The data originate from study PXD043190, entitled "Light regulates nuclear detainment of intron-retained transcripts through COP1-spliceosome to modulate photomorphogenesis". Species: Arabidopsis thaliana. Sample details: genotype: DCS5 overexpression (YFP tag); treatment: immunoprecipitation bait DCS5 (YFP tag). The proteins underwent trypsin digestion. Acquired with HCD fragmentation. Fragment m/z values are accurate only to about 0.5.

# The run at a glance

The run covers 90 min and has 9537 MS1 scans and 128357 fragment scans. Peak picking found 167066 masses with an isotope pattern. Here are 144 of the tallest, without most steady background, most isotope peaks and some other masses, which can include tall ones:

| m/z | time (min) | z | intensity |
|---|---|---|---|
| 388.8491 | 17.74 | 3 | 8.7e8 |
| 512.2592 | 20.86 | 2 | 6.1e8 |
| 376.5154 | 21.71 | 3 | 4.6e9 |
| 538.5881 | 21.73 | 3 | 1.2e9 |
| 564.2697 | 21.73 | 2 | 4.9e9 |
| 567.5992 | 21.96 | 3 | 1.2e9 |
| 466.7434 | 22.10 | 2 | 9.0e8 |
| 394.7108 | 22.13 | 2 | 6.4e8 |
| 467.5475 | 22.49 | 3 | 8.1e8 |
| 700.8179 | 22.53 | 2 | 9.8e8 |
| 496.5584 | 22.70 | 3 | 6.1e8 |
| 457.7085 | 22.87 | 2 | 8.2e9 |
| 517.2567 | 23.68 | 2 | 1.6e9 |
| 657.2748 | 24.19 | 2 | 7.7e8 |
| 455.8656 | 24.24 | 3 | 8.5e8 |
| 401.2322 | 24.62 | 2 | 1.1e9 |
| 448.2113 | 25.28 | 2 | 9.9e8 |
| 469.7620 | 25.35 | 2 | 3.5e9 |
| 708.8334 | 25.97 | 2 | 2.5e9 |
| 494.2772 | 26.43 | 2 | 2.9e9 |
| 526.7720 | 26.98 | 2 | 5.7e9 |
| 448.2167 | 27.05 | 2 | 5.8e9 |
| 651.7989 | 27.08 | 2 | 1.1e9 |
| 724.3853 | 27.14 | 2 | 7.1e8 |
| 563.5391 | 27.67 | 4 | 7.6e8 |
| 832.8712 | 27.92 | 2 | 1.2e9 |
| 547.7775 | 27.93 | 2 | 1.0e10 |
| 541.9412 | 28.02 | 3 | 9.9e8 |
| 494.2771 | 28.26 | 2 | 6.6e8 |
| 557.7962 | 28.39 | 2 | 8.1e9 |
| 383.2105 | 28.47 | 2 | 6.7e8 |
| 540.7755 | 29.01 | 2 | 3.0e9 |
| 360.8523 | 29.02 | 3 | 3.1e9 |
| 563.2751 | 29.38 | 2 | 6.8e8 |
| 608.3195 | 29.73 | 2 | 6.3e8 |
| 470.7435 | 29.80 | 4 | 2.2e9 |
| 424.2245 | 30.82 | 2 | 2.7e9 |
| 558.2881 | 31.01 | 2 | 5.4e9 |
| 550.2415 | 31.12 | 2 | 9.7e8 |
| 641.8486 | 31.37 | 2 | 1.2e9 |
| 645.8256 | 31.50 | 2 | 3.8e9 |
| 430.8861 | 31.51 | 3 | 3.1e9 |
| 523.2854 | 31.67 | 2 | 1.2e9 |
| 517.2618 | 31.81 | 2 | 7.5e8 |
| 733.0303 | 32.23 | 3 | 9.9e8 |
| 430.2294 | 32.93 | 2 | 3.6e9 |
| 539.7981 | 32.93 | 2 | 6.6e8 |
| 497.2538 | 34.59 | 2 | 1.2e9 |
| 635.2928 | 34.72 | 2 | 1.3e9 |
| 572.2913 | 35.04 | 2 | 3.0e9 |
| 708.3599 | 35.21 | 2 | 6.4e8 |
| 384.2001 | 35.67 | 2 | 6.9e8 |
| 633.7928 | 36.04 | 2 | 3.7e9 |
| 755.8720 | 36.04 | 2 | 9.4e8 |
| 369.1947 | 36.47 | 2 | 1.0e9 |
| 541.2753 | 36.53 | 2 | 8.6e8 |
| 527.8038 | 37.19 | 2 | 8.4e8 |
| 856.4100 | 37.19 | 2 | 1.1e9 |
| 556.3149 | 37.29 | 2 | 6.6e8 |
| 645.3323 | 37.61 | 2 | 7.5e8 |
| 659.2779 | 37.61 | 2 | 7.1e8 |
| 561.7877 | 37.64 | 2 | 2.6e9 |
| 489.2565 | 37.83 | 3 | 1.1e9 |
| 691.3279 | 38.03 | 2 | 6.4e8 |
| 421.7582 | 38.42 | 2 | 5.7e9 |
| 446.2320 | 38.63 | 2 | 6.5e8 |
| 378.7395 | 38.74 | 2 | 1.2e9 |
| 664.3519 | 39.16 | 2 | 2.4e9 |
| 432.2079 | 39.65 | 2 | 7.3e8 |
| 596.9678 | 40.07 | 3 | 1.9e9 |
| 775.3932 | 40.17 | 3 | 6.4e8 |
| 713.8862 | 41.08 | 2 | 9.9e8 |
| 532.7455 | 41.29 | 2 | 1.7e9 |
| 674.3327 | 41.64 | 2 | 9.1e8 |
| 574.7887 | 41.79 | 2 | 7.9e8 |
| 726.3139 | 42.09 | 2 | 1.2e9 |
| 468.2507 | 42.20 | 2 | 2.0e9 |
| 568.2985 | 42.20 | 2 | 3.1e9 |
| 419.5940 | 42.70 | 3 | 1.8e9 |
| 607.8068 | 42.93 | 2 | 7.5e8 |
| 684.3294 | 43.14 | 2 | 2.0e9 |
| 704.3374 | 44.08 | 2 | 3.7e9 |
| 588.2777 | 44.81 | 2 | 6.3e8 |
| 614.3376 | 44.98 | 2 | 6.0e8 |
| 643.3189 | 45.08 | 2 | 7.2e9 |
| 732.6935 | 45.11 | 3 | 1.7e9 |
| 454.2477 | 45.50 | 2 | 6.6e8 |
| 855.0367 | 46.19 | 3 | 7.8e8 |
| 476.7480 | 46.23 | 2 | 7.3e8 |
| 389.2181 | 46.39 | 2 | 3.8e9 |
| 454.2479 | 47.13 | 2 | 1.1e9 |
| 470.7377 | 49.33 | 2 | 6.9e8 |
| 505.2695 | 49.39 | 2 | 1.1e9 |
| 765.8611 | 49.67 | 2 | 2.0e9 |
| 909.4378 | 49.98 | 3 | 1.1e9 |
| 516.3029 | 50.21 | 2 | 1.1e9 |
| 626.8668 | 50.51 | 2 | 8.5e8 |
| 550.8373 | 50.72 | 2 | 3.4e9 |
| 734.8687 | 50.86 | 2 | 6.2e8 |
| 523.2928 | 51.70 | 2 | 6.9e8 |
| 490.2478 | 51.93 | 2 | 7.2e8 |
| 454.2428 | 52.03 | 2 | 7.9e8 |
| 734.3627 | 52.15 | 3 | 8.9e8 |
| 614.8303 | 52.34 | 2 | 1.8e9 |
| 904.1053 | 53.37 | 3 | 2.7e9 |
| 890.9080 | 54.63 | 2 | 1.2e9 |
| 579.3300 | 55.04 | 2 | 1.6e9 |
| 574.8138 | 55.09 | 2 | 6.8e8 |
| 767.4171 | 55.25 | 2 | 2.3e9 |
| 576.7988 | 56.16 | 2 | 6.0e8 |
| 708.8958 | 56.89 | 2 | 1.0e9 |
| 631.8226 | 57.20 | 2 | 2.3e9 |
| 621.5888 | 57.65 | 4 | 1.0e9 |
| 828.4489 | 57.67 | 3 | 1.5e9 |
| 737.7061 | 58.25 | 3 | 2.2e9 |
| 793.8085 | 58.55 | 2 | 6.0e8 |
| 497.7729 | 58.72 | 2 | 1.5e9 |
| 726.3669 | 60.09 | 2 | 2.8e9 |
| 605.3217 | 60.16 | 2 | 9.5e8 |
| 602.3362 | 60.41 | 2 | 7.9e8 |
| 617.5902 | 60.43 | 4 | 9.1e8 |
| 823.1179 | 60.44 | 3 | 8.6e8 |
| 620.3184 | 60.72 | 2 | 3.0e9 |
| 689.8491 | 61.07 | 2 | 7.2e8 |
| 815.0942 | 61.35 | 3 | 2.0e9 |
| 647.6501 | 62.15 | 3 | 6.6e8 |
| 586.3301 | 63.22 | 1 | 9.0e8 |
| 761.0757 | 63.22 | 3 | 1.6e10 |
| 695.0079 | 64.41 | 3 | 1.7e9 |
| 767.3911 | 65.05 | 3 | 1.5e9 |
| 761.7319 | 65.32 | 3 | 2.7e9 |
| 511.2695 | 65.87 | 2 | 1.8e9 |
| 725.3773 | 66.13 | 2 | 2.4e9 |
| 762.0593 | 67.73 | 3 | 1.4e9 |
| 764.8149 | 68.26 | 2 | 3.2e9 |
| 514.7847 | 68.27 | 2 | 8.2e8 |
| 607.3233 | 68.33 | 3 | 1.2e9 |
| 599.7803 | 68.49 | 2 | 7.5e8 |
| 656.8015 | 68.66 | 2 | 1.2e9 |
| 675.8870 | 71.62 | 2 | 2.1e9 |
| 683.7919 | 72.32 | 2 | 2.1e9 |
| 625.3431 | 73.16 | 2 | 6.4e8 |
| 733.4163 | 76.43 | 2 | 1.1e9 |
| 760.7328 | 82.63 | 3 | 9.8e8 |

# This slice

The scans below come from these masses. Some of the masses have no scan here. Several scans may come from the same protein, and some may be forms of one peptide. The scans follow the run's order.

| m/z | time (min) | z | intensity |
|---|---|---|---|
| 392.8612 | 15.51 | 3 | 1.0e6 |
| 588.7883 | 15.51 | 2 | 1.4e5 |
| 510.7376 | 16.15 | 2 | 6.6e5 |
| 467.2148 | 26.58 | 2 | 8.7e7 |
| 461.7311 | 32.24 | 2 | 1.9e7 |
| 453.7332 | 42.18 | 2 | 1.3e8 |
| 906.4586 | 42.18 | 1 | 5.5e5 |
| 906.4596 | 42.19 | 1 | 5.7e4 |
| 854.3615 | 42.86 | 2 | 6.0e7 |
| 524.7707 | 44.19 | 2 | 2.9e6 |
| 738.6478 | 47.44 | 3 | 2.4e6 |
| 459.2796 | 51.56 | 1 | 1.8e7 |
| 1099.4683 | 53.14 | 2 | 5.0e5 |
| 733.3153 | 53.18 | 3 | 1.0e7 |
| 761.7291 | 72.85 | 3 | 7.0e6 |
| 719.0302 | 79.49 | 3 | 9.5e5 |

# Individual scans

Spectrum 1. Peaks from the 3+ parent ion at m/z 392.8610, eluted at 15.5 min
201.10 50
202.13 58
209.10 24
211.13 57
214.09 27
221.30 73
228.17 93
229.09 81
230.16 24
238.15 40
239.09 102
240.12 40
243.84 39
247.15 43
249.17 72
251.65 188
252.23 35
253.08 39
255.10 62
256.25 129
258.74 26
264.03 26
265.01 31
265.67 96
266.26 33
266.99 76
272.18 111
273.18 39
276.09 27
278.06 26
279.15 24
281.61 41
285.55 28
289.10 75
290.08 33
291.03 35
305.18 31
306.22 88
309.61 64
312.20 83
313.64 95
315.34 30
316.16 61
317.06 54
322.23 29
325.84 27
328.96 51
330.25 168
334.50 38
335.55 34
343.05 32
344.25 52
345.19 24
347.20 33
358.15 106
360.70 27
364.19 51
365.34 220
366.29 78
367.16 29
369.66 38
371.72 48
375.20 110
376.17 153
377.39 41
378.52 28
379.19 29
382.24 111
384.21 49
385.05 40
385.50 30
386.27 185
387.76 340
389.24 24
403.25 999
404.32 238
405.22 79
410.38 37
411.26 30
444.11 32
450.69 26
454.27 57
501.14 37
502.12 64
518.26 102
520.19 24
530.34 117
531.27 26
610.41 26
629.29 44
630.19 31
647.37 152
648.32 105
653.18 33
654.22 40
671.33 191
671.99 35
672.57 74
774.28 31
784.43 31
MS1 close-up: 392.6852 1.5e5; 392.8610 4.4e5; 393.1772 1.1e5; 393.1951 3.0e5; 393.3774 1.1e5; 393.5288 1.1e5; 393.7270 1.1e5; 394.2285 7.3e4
Fragment assignments: [(306.22, "y2 +MR"), (403.25, "y3 +P"), (518.26, "y4 +D"), (647.37, "y5 +E"), (784.43, "y6 +H"), (256.25, "b2 +RV"), (530.34, "b4 +HH"), (265.67, "b4++"), (330.25, "b5++ +E"), (387.76, "b6++ +D"), (386.27, "y3-NH3"), (375.20, "b3-H2O"), (376.17, "b3-NH3"), (228.17, "a2"), (365.34, "a3"), (404.32, "y3 iso1"), (531.27, "b4 iso1")]
Top candidate: RVHHEDPMR, near certain

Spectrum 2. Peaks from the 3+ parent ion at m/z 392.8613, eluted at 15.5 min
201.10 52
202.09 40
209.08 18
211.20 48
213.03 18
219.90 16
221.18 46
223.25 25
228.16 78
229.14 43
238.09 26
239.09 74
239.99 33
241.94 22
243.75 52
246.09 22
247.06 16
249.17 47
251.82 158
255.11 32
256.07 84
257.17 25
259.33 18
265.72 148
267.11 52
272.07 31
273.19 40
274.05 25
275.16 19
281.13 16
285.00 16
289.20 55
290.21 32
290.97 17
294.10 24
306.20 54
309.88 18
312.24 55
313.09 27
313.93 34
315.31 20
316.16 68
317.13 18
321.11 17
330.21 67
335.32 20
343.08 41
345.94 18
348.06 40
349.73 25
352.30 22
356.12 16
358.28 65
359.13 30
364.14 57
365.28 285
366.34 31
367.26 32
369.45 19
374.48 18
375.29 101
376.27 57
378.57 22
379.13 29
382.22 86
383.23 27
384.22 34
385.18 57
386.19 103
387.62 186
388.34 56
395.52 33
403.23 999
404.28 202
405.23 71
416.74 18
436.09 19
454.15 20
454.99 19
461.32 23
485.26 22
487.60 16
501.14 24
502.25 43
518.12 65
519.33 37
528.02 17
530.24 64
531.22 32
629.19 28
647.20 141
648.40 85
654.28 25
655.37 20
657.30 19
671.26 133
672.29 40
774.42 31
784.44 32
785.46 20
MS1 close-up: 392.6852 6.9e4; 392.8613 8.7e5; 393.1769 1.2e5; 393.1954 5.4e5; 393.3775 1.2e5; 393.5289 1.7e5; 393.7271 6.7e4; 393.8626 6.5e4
The same precursor as scan 1 and at about the same time. Shared peaks include scan 1's b2, b4, b4++, b6++, y3, y4 and y5.
Fragment assignments: [(403.23, "y3 +PMR"), (518.12, "y4 +D"), (647.20, "y5 +E"), (256.07, "b2 +RV"), (530.24, "b4 +HH"), (265.72, "b4++"), (387.62, "b6++ +ED"), (228.16, "a2"), (404.28, "y3 iso1")]
Top candidate: RVHHEDPMR, near certain

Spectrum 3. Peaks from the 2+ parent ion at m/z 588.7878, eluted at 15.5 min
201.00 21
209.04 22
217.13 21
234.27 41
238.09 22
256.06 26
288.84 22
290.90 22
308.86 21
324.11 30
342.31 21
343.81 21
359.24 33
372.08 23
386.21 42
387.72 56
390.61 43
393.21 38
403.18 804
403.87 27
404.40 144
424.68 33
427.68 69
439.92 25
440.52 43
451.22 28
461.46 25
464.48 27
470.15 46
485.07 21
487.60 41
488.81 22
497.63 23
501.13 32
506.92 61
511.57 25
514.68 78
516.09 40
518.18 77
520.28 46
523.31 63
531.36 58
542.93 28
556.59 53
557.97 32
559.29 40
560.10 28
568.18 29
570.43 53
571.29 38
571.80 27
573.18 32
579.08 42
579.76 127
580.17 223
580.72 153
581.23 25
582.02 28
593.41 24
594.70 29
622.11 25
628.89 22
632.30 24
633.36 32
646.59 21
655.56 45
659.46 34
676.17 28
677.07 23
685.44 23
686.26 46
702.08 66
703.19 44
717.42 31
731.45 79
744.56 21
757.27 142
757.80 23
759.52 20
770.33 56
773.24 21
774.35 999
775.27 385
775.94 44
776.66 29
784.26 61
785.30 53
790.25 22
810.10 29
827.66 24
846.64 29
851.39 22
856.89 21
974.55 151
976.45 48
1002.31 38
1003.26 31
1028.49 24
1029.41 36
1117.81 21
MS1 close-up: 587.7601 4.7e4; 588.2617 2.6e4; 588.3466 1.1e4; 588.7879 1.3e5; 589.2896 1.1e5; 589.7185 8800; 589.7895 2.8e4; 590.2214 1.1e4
Same neutral mass as scan 1, at another charge and at about the same time. The peaks in common include scan 1's b2, y3, y4 and y6.
Fragment assignments: [(403.18, "y3 +PMR"), (518.18, "y4 +D"), (784.26, "y6 +HE"), (256.06, "b2 +RV"), (393.21, "b3 +H"), (774.35, "b6 +HED"), (238.09, "b2-H2O"), (757.27, "b6-NH3"), (974.55, "a8"), (579.76, "p-H2O++"), (580.72, "p-NH3++"), (775.27, "b6 iso1")]
Top candidate: RVHHEDPMR, very likely

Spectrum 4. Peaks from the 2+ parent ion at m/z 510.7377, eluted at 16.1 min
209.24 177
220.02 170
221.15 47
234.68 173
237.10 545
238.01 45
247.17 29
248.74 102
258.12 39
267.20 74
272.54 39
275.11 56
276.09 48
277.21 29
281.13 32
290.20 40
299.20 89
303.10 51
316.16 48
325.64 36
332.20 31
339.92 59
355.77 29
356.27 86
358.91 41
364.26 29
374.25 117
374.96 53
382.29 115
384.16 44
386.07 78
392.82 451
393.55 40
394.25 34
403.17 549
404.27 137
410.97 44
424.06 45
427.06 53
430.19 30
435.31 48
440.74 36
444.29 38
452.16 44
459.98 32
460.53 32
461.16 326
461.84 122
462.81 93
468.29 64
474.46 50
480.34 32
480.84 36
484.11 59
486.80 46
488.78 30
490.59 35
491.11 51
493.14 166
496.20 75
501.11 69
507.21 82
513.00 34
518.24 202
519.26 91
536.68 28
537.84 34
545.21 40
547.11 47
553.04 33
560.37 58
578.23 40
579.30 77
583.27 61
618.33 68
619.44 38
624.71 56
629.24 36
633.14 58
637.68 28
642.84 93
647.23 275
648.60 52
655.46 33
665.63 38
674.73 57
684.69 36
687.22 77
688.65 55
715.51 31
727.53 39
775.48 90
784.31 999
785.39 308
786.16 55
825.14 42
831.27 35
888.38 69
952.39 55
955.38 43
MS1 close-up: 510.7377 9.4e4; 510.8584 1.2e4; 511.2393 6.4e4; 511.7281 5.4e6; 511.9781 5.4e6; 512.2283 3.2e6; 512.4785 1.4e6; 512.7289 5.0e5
Relative to scan 3, this peptide measures about 156.10 Da lighter. The peaks in common include that scan's y3, y4 and y6. Moved by the same mass: scan 3's b3 to 237.10 (b2 here), b6 to 618.33 (b5 here).
Fragment assignments: [(403.17, "y3 +PMR"), (518.24, "y4 +D"), (647.23, "y5 +E"), (784.31, "y6 +H"), (392.82, "y6++"), (461.16, "y7++ +H"), (237.10, "b2 +VH"), (374.25, "b3 +H"), (618.33, "b5 +ED"), (629.24, "y5-H2O"), (356.27, "b3-H2O"), (209.24, "a2"), (404.27, "y3 iso1"), (519.26, "y4 iso1"), (785.39, "y6 iso1")]
Top candidate: VHHEDPMR, near certain

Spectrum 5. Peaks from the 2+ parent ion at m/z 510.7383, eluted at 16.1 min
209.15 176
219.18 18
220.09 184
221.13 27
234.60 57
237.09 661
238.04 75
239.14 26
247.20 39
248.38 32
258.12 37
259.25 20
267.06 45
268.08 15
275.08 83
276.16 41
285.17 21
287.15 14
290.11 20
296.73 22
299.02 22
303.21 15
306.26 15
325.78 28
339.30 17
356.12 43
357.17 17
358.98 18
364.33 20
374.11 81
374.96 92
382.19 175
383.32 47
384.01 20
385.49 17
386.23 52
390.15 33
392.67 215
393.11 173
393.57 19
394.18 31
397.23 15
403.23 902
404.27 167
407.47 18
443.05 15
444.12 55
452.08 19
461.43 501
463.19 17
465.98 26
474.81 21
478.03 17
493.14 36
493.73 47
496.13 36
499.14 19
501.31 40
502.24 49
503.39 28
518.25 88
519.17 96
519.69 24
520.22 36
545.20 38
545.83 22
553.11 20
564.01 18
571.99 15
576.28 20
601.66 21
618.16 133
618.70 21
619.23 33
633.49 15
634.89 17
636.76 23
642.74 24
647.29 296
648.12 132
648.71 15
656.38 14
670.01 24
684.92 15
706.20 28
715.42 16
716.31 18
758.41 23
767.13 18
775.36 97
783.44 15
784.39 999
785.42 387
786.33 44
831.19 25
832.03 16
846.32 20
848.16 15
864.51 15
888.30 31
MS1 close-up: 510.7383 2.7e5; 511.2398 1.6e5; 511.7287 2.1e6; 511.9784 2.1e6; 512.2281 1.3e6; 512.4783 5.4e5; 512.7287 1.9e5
The same precursor as scan 4 and at about the same time. Shared peaks include that scan's b3, b5, y3, y4, y5, y6, y6++ and y7++.
Fragment assignments: [(403.23, "y3 +PMR"), (518.25, "y4 +D"), (647.29, "y5 +E"), (784.39, "y6 +H"), (392.67, "y6++"), (461.43, "y7++ +H"), (237.09, "b2 +VH"), (374.11, "b3 +H"), (618.16, "b5 +ED"), (386.23, "y3-NH3"), (501.31, "y4-NH3"), (220.09, "b2-NH3"), (356.12, "b3-H2O"), (209.15, "a2"), (404.27, "y3 iso1"), (648.12, "y5 iso1"), (785.42, "y6 iso1")]
Top candidate: VHHEDPMR, near certain

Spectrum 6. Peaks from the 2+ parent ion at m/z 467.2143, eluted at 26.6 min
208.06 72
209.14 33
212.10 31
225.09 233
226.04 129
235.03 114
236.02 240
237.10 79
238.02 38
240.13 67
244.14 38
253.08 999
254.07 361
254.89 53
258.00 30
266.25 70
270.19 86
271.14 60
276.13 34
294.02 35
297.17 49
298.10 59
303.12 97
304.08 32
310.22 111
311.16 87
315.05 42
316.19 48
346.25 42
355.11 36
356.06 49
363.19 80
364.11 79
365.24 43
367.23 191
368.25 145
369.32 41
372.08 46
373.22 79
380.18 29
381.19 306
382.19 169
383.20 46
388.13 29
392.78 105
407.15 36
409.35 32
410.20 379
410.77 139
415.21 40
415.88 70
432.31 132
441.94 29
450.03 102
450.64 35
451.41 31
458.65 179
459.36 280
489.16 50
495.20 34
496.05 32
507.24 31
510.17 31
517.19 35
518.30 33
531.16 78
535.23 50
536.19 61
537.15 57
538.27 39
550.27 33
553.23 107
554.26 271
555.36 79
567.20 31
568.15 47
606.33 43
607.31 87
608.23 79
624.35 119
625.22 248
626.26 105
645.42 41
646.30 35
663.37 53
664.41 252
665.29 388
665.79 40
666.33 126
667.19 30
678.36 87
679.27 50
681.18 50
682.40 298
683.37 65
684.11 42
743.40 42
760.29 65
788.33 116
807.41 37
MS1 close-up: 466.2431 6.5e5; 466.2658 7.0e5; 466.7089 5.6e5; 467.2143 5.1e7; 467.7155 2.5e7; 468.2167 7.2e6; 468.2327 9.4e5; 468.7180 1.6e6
Fragment assignments: [(310.22, "y2 +YK"), (367.23, "y3 +G"), (553.23, "y4 +W"), (410.20, "y6++ +HQ"), (253.08, "b2 +DH"), (381.19, "b3 +Q"), (567.20, "b4 +W"), (624.35, "b5 +G"), (235.03, "b2-H2O"), (363.19, "b3-H2O"), (550.27, "b4-NH3"), (606.33, "b5-H2O"), (607.31, "b5-NH3"), (225.09, "a2")]
Top candidate: DHQWGYK, near certain

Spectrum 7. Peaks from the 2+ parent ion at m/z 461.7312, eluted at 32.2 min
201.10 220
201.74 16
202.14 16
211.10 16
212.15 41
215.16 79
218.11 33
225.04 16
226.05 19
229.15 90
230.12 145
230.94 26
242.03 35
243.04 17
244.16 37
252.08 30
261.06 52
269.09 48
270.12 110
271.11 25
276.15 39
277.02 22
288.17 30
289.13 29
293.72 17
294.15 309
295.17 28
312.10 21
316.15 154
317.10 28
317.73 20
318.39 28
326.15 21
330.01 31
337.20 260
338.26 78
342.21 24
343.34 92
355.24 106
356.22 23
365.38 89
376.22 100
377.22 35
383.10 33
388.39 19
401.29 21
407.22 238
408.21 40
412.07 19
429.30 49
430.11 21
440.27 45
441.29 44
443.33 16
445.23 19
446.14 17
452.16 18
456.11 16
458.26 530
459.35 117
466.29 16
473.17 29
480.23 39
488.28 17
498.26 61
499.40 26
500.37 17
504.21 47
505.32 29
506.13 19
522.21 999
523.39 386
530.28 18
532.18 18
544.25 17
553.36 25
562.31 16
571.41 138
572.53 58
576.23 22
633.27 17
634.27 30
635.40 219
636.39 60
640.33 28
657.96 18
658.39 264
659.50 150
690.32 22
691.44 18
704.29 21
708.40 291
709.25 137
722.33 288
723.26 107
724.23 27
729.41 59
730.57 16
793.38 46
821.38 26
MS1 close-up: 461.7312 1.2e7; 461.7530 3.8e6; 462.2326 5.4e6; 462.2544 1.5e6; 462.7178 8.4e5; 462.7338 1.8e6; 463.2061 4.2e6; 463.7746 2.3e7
Fragment assignments: [(294.15, "y2 +M[Oxidation]K"), (407.22, "y3 +L"), (522.21, "y4 +D"), (635.40, "y5 +I"), (722.33, "y6 +S"), (793.38, "y7 +A"), (201.10, "b2 +EA"), (288.17, "b3 +S"), (401.29, "b4 +I"), (276.15, "y2-H2O"), (504.21, "y4-H2O"), (270.12, "b3-H2O"), (383.10, "b4-H2O"), (498.26, "b5-H2O"), (408.21, "y3 iso1"), (499.40, "b5-H2O iso1"), (523.39, "y4 iso1"), (636.39, "y5 iso1"), (723.26, "y6 iso1")]
Top candidate: EASIDLM[Oxidation]K, near certain

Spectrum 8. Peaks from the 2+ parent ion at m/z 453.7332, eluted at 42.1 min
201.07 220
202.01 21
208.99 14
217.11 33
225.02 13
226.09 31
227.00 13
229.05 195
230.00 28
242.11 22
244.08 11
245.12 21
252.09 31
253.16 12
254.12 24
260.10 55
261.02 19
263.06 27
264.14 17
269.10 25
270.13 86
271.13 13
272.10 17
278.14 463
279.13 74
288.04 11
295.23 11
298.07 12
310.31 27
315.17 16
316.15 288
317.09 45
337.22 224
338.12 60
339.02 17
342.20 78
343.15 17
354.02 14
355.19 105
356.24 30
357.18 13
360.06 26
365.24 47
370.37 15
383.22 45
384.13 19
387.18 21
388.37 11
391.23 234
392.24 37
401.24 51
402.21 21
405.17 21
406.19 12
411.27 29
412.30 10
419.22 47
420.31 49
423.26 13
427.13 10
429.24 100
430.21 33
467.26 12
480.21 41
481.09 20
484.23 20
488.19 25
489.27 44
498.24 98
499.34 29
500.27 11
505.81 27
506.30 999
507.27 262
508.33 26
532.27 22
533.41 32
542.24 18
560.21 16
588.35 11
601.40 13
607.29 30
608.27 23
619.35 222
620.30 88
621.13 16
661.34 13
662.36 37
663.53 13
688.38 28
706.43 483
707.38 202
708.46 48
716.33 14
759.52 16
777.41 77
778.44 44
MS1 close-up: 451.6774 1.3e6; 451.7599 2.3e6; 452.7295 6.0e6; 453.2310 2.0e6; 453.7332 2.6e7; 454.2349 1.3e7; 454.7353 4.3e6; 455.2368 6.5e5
Relative to scan 7, the neutral mass is about 16.00 Da lighter. Shared peaks include scan 7's b2 and b4. Shifted by that mass: that scan's y2 to 278.14, y3 to 391.23, y4 to 506.30, y5 to 619.35, y6 to 706.43.
Fragment assignments: [(278.14, "y2 +MK"), (391.23, "y3 +L"), (506.30, "y4 +D"), (619.35, "y5 +I"), (706.43, "y6 +S"), (777.41, "y7 +A"), (201.07, "b2 +EA"), (401.24, "b4 +SI"), (489.27, "y4-NH3"), (688.38, "y6-H2O"), (270.13, "b3-H2O"), (383.22, "b4-H2O"), (498.24, "b5-H2O"), (392.24, "y3 iso1"), (499.34, "b5-H2O iso1"), (507.27, "y4 iso1"), (620.30, "y5 iso1"), (707.38, "y6 iso1"), (778.44, "y7 iso1")]
Top candidate: EASIDLMK, near certain

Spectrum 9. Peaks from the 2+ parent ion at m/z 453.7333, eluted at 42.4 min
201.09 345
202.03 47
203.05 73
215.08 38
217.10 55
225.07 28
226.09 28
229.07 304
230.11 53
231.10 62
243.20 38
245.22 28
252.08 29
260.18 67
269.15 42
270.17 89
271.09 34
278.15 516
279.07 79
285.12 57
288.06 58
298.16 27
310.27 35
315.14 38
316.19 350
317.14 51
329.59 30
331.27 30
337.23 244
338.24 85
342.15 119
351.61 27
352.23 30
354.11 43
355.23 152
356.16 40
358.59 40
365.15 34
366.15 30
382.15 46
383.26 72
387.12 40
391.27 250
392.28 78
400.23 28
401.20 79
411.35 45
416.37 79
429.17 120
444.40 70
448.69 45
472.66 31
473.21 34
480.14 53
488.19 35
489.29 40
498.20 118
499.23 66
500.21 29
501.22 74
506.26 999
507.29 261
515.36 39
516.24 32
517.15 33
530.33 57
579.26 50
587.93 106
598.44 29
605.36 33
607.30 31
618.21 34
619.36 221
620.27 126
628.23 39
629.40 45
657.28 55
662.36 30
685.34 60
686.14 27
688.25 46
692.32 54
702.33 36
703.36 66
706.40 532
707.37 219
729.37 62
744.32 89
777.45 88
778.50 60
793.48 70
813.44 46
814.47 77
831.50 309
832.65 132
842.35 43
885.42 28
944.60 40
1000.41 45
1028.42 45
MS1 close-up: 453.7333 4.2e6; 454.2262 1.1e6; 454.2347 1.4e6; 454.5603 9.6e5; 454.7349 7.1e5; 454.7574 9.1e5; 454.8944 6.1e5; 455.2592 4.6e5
The same precursor as scan 8 and at about the same time. Recurring here: scan 8's b2, b4, y2, y3, y4, y5, y6 and y7.
Fragment assignments: [(278.15, "y2 +MK"), (391.27, "y3 +L"), (506.26, "y4 +D"), (619.36, "y5 +I"), (706.40, "y6 +S"), (777.45, "y7 +A"), (201.09, "b2 +EA"), (288.06, "b3 +S"), (401.20, "b4 +I"), (629.40, "b6 +DL"), (489.29, "y4-NH3"), (270.17, "b3-H2O"), (383.26, "b4-H2O"), (498.20, "b5-H2O"), (392.28, "y3 iso1"), (507.29, "y4 iso1"), (707.37, "y6 iso1")]
Top candidate: EASIDLMK, near certain

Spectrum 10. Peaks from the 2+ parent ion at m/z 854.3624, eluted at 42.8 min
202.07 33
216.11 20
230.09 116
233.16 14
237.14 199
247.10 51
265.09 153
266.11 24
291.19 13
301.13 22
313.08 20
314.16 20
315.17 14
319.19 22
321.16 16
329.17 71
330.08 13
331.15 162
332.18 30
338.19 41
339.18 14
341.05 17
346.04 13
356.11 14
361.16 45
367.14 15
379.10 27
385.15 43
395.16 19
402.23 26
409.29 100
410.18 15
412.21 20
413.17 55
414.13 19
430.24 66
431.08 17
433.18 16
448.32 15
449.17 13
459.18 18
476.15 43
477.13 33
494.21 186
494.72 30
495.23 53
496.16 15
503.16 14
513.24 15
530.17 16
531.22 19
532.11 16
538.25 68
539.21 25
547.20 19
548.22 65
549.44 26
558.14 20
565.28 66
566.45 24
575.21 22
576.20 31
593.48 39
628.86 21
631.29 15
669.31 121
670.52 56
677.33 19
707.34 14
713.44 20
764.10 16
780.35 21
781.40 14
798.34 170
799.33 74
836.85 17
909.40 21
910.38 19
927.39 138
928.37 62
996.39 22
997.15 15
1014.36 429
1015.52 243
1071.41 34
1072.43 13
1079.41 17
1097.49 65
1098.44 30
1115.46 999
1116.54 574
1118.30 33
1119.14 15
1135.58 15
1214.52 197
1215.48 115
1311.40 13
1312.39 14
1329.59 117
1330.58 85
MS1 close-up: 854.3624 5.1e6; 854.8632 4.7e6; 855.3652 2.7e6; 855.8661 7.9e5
Fragment assignments: [(338.19, "y2 +YR"), (409.29, "y3 +A"), (538.25, "y4 +E"), (669.31, "y5 +M"), (798.34, "y6 +E"), (927.39, "y7 +E"), (1014.36, "y8 +S"), (1115.46, "y9 +T"), (1214.52, "y10 +V"), (1329.59, "y11 +D"), (265.09, "b2 +YT"), (379.10, "b3 +N"), (494.21, "b4 +D"), (780.35, "y6-H2O"), (909.40, "y7-H2O"), (996.39, "y8-H2O"), (1097.49, "y9-H2O"), (247.10, "b2-H2O"), (361.16, "b3-H2O"), (476.15, "b4-H2O"), (575.21, "b5-H2O"), (576.20, "b5-NH3"), (237.14, "a2"), (565.28, "a5"), (410.18, "y3 iso1"), (539.21, "y4 iso1"), (799.33, "y6 iso1"), (928.37, "y7 iso1"), (1015.52, "y8 iso1"), (1116.54, "y9 iso1"), (1215.48, "y10 iso1"), (1330.58, "y11 iso1")]
Top candidate: YTNDVTSEEMEAYR, near certain

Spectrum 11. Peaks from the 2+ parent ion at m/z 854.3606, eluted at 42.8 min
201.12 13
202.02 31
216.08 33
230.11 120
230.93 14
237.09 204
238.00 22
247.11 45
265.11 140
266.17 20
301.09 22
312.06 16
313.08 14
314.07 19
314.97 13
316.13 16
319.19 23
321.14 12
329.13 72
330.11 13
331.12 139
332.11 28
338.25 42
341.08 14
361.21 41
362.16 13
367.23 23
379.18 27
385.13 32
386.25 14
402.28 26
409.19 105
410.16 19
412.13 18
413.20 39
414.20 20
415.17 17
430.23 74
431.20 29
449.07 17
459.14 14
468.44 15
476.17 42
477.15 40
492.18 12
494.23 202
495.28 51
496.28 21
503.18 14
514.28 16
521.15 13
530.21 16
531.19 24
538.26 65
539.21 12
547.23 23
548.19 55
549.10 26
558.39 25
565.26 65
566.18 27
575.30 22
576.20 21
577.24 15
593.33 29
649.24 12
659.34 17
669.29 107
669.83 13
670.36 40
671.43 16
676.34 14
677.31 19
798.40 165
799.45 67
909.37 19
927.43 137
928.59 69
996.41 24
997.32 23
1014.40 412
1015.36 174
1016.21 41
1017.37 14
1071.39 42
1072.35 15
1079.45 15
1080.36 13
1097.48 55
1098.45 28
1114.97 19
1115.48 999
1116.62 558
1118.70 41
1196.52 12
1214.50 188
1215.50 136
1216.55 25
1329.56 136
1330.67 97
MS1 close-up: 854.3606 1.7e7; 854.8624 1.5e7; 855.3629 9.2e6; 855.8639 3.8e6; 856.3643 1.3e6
The same precursor as scan 10 and at about the same time. Recurring here: that scan's y4, y5, y6, y7, y8, y9, y10 and y11.
Fragment assignments: [(338.25, "y2 +YR"), (409.19, "y3 +A"), (538.26, "y4 +E"), (669.29, "y5 +M"), (798.40, "y6 +E"), (927.43, "y7 +E"), (1014.40, "y8 +S"), (1115.48, "y9 +T"), (558.39, "y9++"), (1214.50, "y10 +V"), (1329.56, "y11 +D"), (265.11, "b2 +YT"), (379.18, "b3 +N"), (494.23, "b4 +D"), (593.33, "b5 +V"), (996.41, "y8-H2O"), (1097.48, "y9-H2O"), (247.11, "b2-H2O"), (361.21, "b3-H2O"), (476.17, "b4-H2O"), (575.30, "b5-H2O"), (237.09, "a2"), (565.26, "a5"), (410.16, "y3 iso1"), (495.28, "b4 iso1"), (539.21, "y4 iso1"), (799.45, "y6 iso1"), (928.59, "y7 iso1"), (1015.36, "y8 iso1"), (1116.62, "y9 iso1"), (1215.50, "y10 iso1"), (1330.67, "y11 iso1")]
Top candidate: YTNDVTSEEMEAYR, near certain

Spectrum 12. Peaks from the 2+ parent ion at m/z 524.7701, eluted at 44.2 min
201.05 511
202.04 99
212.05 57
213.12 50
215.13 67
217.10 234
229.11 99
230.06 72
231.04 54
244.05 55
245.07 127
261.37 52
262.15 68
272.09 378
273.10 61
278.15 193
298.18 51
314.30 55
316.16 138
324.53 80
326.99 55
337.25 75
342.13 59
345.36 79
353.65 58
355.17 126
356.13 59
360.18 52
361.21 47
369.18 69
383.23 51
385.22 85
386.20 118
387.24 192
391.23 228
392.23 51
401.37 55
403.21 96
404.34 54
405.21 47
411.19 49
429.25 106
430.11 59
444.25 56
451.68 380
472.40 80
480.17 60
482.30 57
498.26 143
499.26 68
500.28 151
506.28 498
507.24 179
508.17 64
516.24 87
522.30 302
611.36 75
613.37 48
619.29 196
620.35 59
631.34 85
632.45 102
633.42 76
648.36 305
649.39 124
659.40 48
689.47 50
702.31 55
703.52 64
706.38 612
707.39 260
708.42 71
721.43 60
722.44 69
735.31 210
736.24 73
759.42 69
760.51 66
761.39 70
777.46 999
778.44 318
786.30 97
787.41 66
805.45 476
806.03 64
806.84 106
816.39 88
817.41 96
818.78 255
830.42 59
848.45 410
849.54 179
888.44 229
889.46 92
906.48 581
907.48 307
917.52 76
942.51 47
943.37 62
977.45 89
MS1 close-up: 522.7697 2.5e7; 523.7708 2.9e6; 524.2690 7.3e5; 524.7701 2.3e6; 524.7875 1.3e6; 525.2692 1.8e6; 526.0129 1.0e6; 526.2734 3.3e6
Against scan 9, this peptide measures about 142.07 Da heavier. The peaks in common include scan 9's y2, y3, y4, y5, y6 and y7.
Fragment assignments: [(278.15, "y2 +MK"), (391.23, "y3 +L"), (506.28, "y4 +D"), (619.29, "y5 +I"), (706.38, "y6 +S"), (777.46, "y7 +A"), (906.48, "y8 +E"), (977.45, "y9 +A"), (272.09, "b3 +AAE"), (759.42, "y7-H2O"), (888.44, "y8-H2O"), (244.05, "a3"), (392.23, "y3 iso1"), (507.24, "y4 iso1"), (620.35, "y5 iso1"), (707.39, "y6 iso1"), (778.44, "y7 iso1"), (907.48, "y8 iso1")]
Top candidate: AAEASIDLMK, near certain

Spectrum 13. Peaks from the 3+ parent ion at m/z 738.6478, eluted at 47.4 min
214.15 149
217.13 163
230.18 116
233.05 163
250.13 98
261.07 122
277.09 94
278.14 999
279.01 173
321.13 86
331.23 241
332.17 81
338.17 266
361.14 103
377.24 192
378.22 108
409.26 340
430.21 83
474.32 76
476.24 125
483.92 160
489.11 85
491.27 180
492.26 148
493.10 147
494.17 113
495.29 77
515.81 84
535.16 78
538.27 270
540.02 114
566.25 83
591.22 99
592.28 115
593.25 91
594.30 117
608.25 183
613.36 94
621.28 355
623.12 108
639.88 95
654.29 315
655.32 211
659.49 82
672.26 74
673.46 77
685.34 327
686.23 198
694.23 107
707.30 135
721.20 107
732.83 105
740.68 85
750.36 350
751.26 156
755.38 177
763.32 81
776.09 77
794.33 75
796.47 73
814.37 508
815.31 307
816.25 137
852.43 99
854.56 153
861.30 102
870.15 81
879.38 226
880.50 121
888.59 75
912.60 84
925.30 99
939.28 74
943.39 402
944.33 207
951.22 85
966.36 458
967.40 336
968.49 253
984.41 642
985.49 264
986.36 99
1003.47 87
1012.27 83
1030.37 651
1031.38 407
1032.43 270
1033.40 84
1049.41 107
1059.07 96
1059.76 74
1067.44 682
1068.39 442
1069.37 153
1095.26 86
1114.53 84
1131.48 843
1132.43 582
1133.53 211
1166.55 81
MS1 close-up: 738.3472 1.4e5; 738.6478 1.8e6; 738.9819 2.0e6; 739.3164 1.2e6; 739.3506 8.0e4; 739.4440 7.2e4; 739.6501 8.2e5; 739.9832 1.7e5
Compared with scan 10, this peptide measures about 506.21 Da heavier. Shared peaks include scan 10's y2, y3 and y4.
Fragment assignments: [(338.17, "y2 +YR"), (409.26, "y3 +A"), (538.27, "y4 +E"), (685.34, "y5 +M[Oxidation]"), (814.37, "y6 +E"), (943.39, "y7 +E"), (1030.37, "y8 +S"), (1131.48, "y9 +T"), (566.25, "y9++"), (673.46, "y11++ +DV"), (278.14, "b2 +YN"), (377.24, "b3 +V"), (491.27, "b4 +N"), (654.29, "b5 +Y"), (755.38, "b6 +T"), (984.41, "b8 +ND"), (321.13, "y2-NH3"), (796.47, "y6-H2O"), (261.07, "b2-NH3"), (474.32, "b4-NH3"), (966.36, "b8-H2O"), (1166.55, "b10-H2O"), (250.13, "a2"), (732.83, "p-H2O+++"), (815.31, "y6 iso1"), (944.33, "y7 iso1"), (967.40, "b8-H2O iso1"), (985.49, "b8 iso1"), (1031.38, "y8 iso1"), (1132.43, "y9 iso1")]
Top candidate: YNVNYTNDVTSEEM[Oxidation]EAYR, near certain

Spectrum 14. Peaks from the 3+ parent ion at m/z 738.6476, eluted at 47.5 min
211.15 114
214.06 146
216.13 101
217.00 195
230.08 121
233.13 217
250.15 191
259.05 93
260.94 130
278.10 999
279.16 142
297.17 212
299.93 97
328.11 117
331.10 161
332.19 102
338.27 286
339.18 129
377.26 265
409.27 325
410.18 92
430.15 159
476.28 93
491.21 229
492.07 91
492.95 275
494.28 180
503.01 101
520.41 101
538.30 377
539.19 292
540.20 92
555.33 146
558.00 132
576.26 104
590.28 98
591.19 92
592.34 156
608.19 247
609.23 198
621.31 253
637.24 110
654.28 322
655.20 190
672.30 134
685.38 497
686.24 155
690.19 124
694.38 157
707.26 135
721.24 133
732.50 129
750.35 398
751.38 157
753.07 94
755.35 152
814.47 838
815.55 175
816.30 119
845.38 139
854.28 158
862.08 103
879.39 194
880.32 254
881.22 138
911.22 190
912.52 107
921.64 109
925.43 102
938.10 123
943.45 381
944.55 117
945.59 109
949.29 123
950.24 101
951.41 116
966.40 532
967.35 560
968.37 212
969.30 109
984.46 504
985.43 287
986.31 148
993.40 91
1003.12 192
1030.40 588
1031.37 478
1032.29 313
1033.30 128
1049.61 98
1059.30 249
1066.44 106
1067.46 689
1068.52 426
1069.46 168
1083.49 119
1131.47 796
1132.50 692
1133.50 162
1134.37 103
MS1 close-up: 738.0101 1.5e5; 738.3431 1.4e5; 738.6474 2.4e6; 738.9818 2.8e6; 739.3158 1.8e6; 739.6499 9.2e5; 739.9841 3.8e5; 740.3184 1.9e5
Same precursor as scan 13 and at about the same time. Shared peaks include scan 13's y2, y3, y4, y5, y6, y7, y8 and y9.
Fragment assignments: [(338.27, "y2 +YR"), (409.27, "y3 +A"), (538.30, "y4 +E"), (685.38, "y5 +M[Oxidation]"), (814.47, "y6 +E"), (943.45, "y7 +E"), (1030.40, "y8 +S"), (1131.47, "y9 +T"), (278.10, "b2 +YN"), (377.26, "b3 +V"), (491.21, "b4 +N"), (654.28, "b5 +Y"), (755.35, "b6 +T"), (984.46, "b8 +ND"), (1083.49, "b9 +V"), (925.43, "y7-H2O"), (966.40, "b8-H2O"), (250.15, "a2"), (410.18, "y3 iso1"), (492.07, "b4 iso1"), (686.24, "y5 iso1"), (815.55, "y6 iso1"), (944.55, "y7 iso1"), (985.43, "b8 iso1"), (1031.37, "y8 iso1"), (1132.50, "y9 iso1")]
Top candidate: YNVNYTNDVTSEEM[Oxidation]EAYR, near certain

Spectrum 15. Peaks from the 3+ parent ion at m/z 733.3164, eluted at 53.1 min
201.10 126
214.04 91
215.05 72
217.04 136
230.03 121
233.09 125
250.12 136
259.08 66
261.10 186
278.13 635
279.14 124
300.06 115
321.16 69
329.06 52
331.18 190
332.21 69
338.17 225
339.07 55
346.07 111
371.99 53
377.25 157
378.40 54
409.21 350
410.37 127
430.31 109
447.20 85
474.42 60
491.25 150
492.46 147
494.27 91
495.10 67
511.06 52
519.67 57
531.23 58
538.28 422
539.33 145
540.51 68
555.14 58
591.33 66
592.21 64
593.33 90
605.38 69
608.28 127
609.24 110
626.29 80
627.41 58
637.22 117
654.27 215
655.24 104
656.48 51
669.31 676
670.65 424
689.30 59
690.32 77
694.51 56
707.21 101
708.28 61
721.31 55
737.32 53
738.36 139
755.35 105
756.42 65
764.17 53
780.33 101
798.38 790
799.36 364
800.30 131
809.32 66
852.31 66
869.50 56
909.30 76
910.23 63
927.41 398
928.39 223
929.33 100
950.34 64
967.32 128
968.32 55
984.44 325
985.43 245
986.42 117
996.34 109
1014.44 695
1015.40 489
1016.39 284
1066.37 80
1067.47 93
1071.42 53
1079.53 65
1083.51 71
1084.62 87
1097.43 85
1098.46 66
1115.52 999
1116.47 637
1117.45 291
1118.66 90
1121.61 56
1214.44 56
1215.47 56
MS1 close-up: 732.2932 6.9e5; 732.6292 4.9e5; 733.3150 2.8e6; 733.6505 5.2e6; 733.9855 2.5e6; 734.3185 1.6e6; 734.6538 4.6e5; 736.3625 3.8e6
Relative to scan 14, the neutral mass is about 15.99 Da lighter. Recurring here: scan 14's b4, b5, b6, b8, b9, y2, y3 and y4. Moved by the same mass: that scan's y5 to 669.31, y6 to 798.38, y7 to 927.41, y8 to 1014.44, y9 to 1115.52.
Fragment assignments: [(338.17, "y2 +YR"), (409.21, "y3 +A"), (538.28, "y4 +E"), (669.31, "y5 +M"), (798.38, "y6 +E"), (927.41, "y7 +E"), (1014.44, "y8 +S"), (1115.52, "y9 +T"), (278.13, "b2 +YN"), (377.25, "b3 +V"), (491.25, "b4 +N"), (654.27, "b5 +Y"), (755.35, "b6 +T"), (869.50, "b7 +N"), (984.44, "b8 +D"), (1083.51, "b9 +V"), (321.16, "y2-NH3"), (780.33, "y6-H2O"), (261.10, "b2-NH3"), (737.32, "b6-H2O"), (738.36, "b6-NH3"), (250.12, "a2"), (626.29, "a5"), (378.40, "b3 iso1"), (410.37, "y3 iso1"), (539.33, "y4 iso1"), (655.24, "b5 iso1"), (799.36, "y6 iso1"), (928.39, "y7 iso1"), (985.43, "b8 iso1"), (1015.40, "y8 iso1"), (1116.47, "y9 iso1")]
Top candidate: YNVNYTNDVTSEEMEAYR, near certain

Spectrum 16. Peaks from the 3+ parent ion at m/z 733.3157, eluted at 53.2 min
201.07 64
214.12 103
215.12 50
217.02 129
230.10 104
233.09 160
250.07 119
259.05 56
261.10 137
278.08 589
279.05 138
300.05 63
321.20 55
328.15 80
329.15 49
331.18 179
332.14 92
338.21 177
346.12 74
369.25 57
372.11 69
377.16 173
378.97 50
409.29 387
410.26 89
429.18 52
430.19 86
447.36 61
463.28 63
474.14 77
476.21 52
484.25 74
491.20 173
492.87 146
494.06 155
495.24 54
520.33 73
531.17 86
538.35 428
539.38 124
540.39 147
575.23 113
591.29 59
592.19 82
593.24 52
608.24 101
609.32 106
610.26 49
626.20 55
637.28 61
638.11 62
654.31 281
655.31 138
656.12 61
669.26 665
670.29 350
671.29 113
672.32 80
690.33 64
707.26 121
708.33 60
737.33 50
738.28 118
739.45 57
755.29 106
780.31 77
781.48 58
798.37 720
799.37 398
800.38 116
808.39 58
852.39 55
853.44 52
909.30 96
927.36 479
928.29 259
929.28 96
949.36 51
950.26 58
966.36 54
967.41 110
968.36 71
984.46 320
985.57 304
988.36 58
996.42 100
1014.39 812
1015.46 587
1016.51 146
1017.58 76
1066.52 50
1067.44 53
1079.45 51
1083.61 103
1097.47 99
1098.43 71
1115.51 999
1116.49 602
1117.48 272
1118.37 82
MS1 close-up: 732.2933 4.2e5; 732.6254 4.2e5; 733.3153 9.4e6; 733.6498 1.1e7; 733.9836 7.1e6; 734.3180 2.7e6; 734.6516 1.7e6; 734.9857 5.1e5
The same precursor as scan 15 and at about the same time. Recurring here: scan 15's y2, y3, y4, y5, y6, y7, y8 and y9.
Fragment assignments: [(338.21, "y2 +YR"), (409.29, "y3 +A"), (538.35, "y4 +E"), (669.26, "y5 +M"), (798.37, "y6 +E"), (927.36, "y7 +E"), (1014.39, "y8 +S"), (1115.51, "y9 +T"), (608.24, "y10++ +V"), (278.08, "b2 +YN"), (377.16, "b3 +V"), (491.20, "b4 +N"), (654.31, "b5 +Y"), (755.29, "b6 +T"), (984.46, "b8 +ND"), (1083.61, "b9 +V"), (321.20, "y2-NH3"), (520.33, "y4-H2O"), (780.31, "y6-H2O"), (996.42, "y8-H2O"), (1097.47, "y9-H2O"), (261.10, "b2-NH3"), (637.28, "b5-NH3"), (737.33, "b6-H2O"), (738.28, "b6-NH3"), (852.39, "b7-NH3"), (966.36, "b8-H2O"), (967.41, "b8-NH3"), (250.07, "a2"), (463.28, "a4"), (410.26, "y3 iso1"), (539.38, "y4 iso1"), (655.31, "b5 iso1"), (670.29, "y5 iso1"), (739.45, "b6-NH3 iso1"), (799.37, "y6 iso1"), (928.29, "y7 iso1"), (968.36, "b8-NH3 iso1"), (1015.46, "y8 iso1"), (1116.49, "y9 iso1")]
Top candidate: YNVNYTNDVTSEEMEAYR, near certain

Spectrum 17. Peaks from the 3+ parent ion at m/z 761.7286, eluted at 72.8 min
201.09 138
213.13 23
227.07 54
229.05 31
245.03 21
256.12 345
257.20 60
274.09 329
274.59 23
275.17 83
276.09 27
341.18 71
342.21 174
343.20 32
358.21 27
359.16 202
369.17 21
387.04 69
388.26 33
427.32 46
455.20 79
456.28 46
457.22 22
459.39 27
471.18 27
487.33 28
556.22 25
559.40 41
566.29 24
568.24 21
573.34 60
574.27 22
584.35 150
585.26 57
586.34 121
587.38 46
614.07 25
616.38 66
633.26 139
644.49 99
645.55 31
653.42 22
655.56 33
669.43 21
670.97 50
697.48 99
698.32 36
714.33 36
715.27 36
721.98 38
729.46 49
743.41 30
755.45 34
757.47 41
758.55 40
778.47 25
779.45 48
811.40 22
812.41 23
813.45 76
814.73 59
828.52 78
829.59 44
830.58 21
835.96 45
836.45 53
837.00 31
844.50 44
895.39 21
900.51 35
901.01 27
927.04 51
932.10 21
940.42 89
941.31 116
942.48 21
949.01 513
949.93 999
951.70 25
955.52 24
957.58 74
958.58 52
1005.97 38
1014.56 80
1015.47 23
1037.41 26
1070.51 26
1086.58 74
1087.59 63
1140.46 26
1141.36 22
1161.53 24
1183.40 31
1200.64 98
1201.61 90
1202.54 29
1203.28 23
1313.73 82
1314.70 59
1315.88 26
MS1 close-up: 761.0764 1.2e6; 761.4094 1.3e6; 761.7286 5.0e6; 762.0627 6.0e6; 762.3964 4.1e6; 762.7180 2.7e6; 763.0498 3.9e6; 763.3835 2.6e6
Fragment assignments: [(275.17, "y2 +KK"), (459.39, "y4 +AL"), (573.34, "y5 +N"), (644.49, "y6 +A"), (757.47, "y7 +L"), (828.52, "y8 +A"), (957.58, "y9 +E"), (1086.58, "y10 +E"), (1200.64, "y11 +N"), (1313.73, "y12 +L"), (721.98, "y13++ +E"), (778.47, "y14++ +L"), (835.96, "y15++ +D"), (900.51, "y16++ +E"), (949.01, "y17++ +P"), (633.26, "y17+++"), (274.09, "b3 +GTD"), (256.12, "b3-H2O"), (369.17, "b4-H2O"), (359.16, "a4"), (574.27, "y5 iso1"), (645.55, "y6 iso1"), (829.59, "y8 iso1"), (958.58, "y9 iso1"), (1087.59, "y10 iso1"), (1201.61, "y11 iso1"), (1314.70, "y12 iso1")]
Top candidate: GTDIPEDLELNEEALANALKK, near certain

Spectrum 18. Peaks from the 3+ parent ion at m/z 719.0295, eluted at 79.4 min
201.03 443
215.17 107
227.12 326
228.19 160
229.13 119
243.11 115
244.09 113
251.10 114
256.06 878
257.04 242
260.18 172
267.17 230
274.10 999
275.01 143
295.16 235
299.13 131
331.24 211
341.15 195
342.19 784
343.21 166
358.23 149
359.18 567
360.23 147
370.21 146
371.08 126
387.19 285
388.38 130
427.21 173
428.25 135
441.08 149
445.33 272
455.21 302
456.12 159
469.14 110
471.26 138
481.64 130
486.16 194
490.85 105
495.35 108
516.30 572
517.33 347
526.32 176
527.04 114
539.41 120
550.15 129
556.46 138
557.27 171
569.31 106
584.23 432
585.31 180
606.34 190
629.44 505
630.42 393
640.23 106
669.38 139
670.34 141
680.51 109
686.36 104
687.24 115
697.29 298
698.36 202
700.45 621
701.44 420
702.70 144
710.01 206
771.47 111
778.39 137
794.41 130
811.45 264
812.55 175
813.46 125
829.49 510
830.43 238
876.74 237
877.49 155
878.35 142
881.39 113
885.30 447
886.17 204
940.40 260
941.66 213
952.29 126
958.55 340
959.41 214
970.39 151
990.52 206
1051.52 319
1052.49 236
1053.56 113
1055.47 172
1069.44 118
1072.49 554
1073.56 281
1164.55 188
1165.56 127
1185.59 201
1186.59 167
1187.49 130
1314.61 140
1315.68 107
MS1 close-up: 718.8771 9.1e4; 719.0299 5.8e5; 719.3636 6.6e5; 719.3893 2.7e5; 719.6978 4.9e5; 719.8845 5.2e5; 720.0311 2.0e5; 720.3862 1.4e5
Against scan 17, the neutral mass is about 128.10 Da lighter. Recurring here: that scan's b3. Moved by the same mass: scan 17's y4 to 331.24 (y3 here), y5 to 445.33 (y4 here), y6 to 516.30 (y5 here), y7 to 629.44 (y6 here), y8 to 700.45 (y7 here).
Fragment assignments: [(260.18, "y2 +LK"), (331.24, "y3 +A"), (445.33, "y4 +N"), (516.30, "y5 +A"), (629.44, "y6 +L"), (700.45, "y7 +A"), (829.49, "y8 +E"), (958.55, "y9 +E"), (1072.49, "y10 +N"), (1185.59, "y11 +L"), (1314.61, "y12 +E"), (885.30, "y16++"), (941.66, "y17++ +I"), (274.10, "b3 +GTD"), (387.19, "b4 +I"), (970.39, "b9"), (256.06, "b3-H2O"), (359.18, "a4"), (811.45, "y8-H2O or b15-H2O++"), (830.43, "y8 iso1"), (959.41, "y9 iso1"), (1073.56, "y10 iso1"), (1186.59, "y11 iso1"), (1315.68, "y12 iso1")]
Top candidate: GTDIPEDLELNEEALANALK, near certain

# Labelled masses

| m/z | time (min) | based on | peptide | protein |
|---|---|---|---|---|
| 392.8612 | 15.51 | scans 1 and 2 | RVHHEDPMR | SMP2 |
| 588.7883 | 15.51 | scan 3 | RVHHEDPMR | SMP2 |
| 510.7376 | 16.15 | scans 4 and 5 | VHHEDPMR | SMP2 |
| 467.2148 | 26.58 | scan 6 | DHQWGYK | SMP2 (or a close relative) |
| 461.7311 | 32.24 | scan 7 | EASIDLM[Oxidation]K | SMP2 |
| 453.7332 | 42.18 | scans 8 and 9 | EASIDLMK | SMP2 |
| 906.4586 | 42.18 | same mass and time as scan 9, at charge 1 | EASIDLMK | SMP2 |
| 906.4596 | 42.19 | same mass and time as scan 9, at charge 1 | EASIDLMK | SMP2 |
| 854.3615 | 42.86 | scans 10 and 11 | YTNDVTSEEMEAYR | SMP2 |
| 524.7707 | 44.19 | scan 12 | AAEASIDLMK | SMP2 |
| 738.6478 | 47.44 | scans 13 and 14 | YNVNYTNDVTSEEM[Oxidation]EAYR | SMP2 |
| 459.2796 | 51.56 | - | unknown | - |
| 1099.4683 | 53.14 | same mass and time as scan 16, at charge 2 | YNVNYTNDVTSEEMEAYR | SMP2 |
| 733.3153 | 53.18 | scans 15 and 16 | YNVNYTNDVTSEEMEAYR | SMP2 |
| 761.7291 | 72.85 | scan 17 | GTDIPEDLELNEEALANALKK | SMP2 (or a close relative) |
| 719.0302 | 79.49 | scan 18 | GTDIPEDLELNEEALANALK | SMP2 (or a close relative) |

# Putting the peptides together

- Scans 1, 2, 3, 4, 5, 6, 7, 8, 9, 10, 11, 12, 13, 14, 15, 16, 17 and 18: 9 peptides of Pre-mRNA-splicing factor SLU7-B (SMP2, O23174). These scans cover residues 409-415, 434-443, 468-488, 504-521 and 524-532 of its 536 residues. 3 of the peptides could also come from a close relative.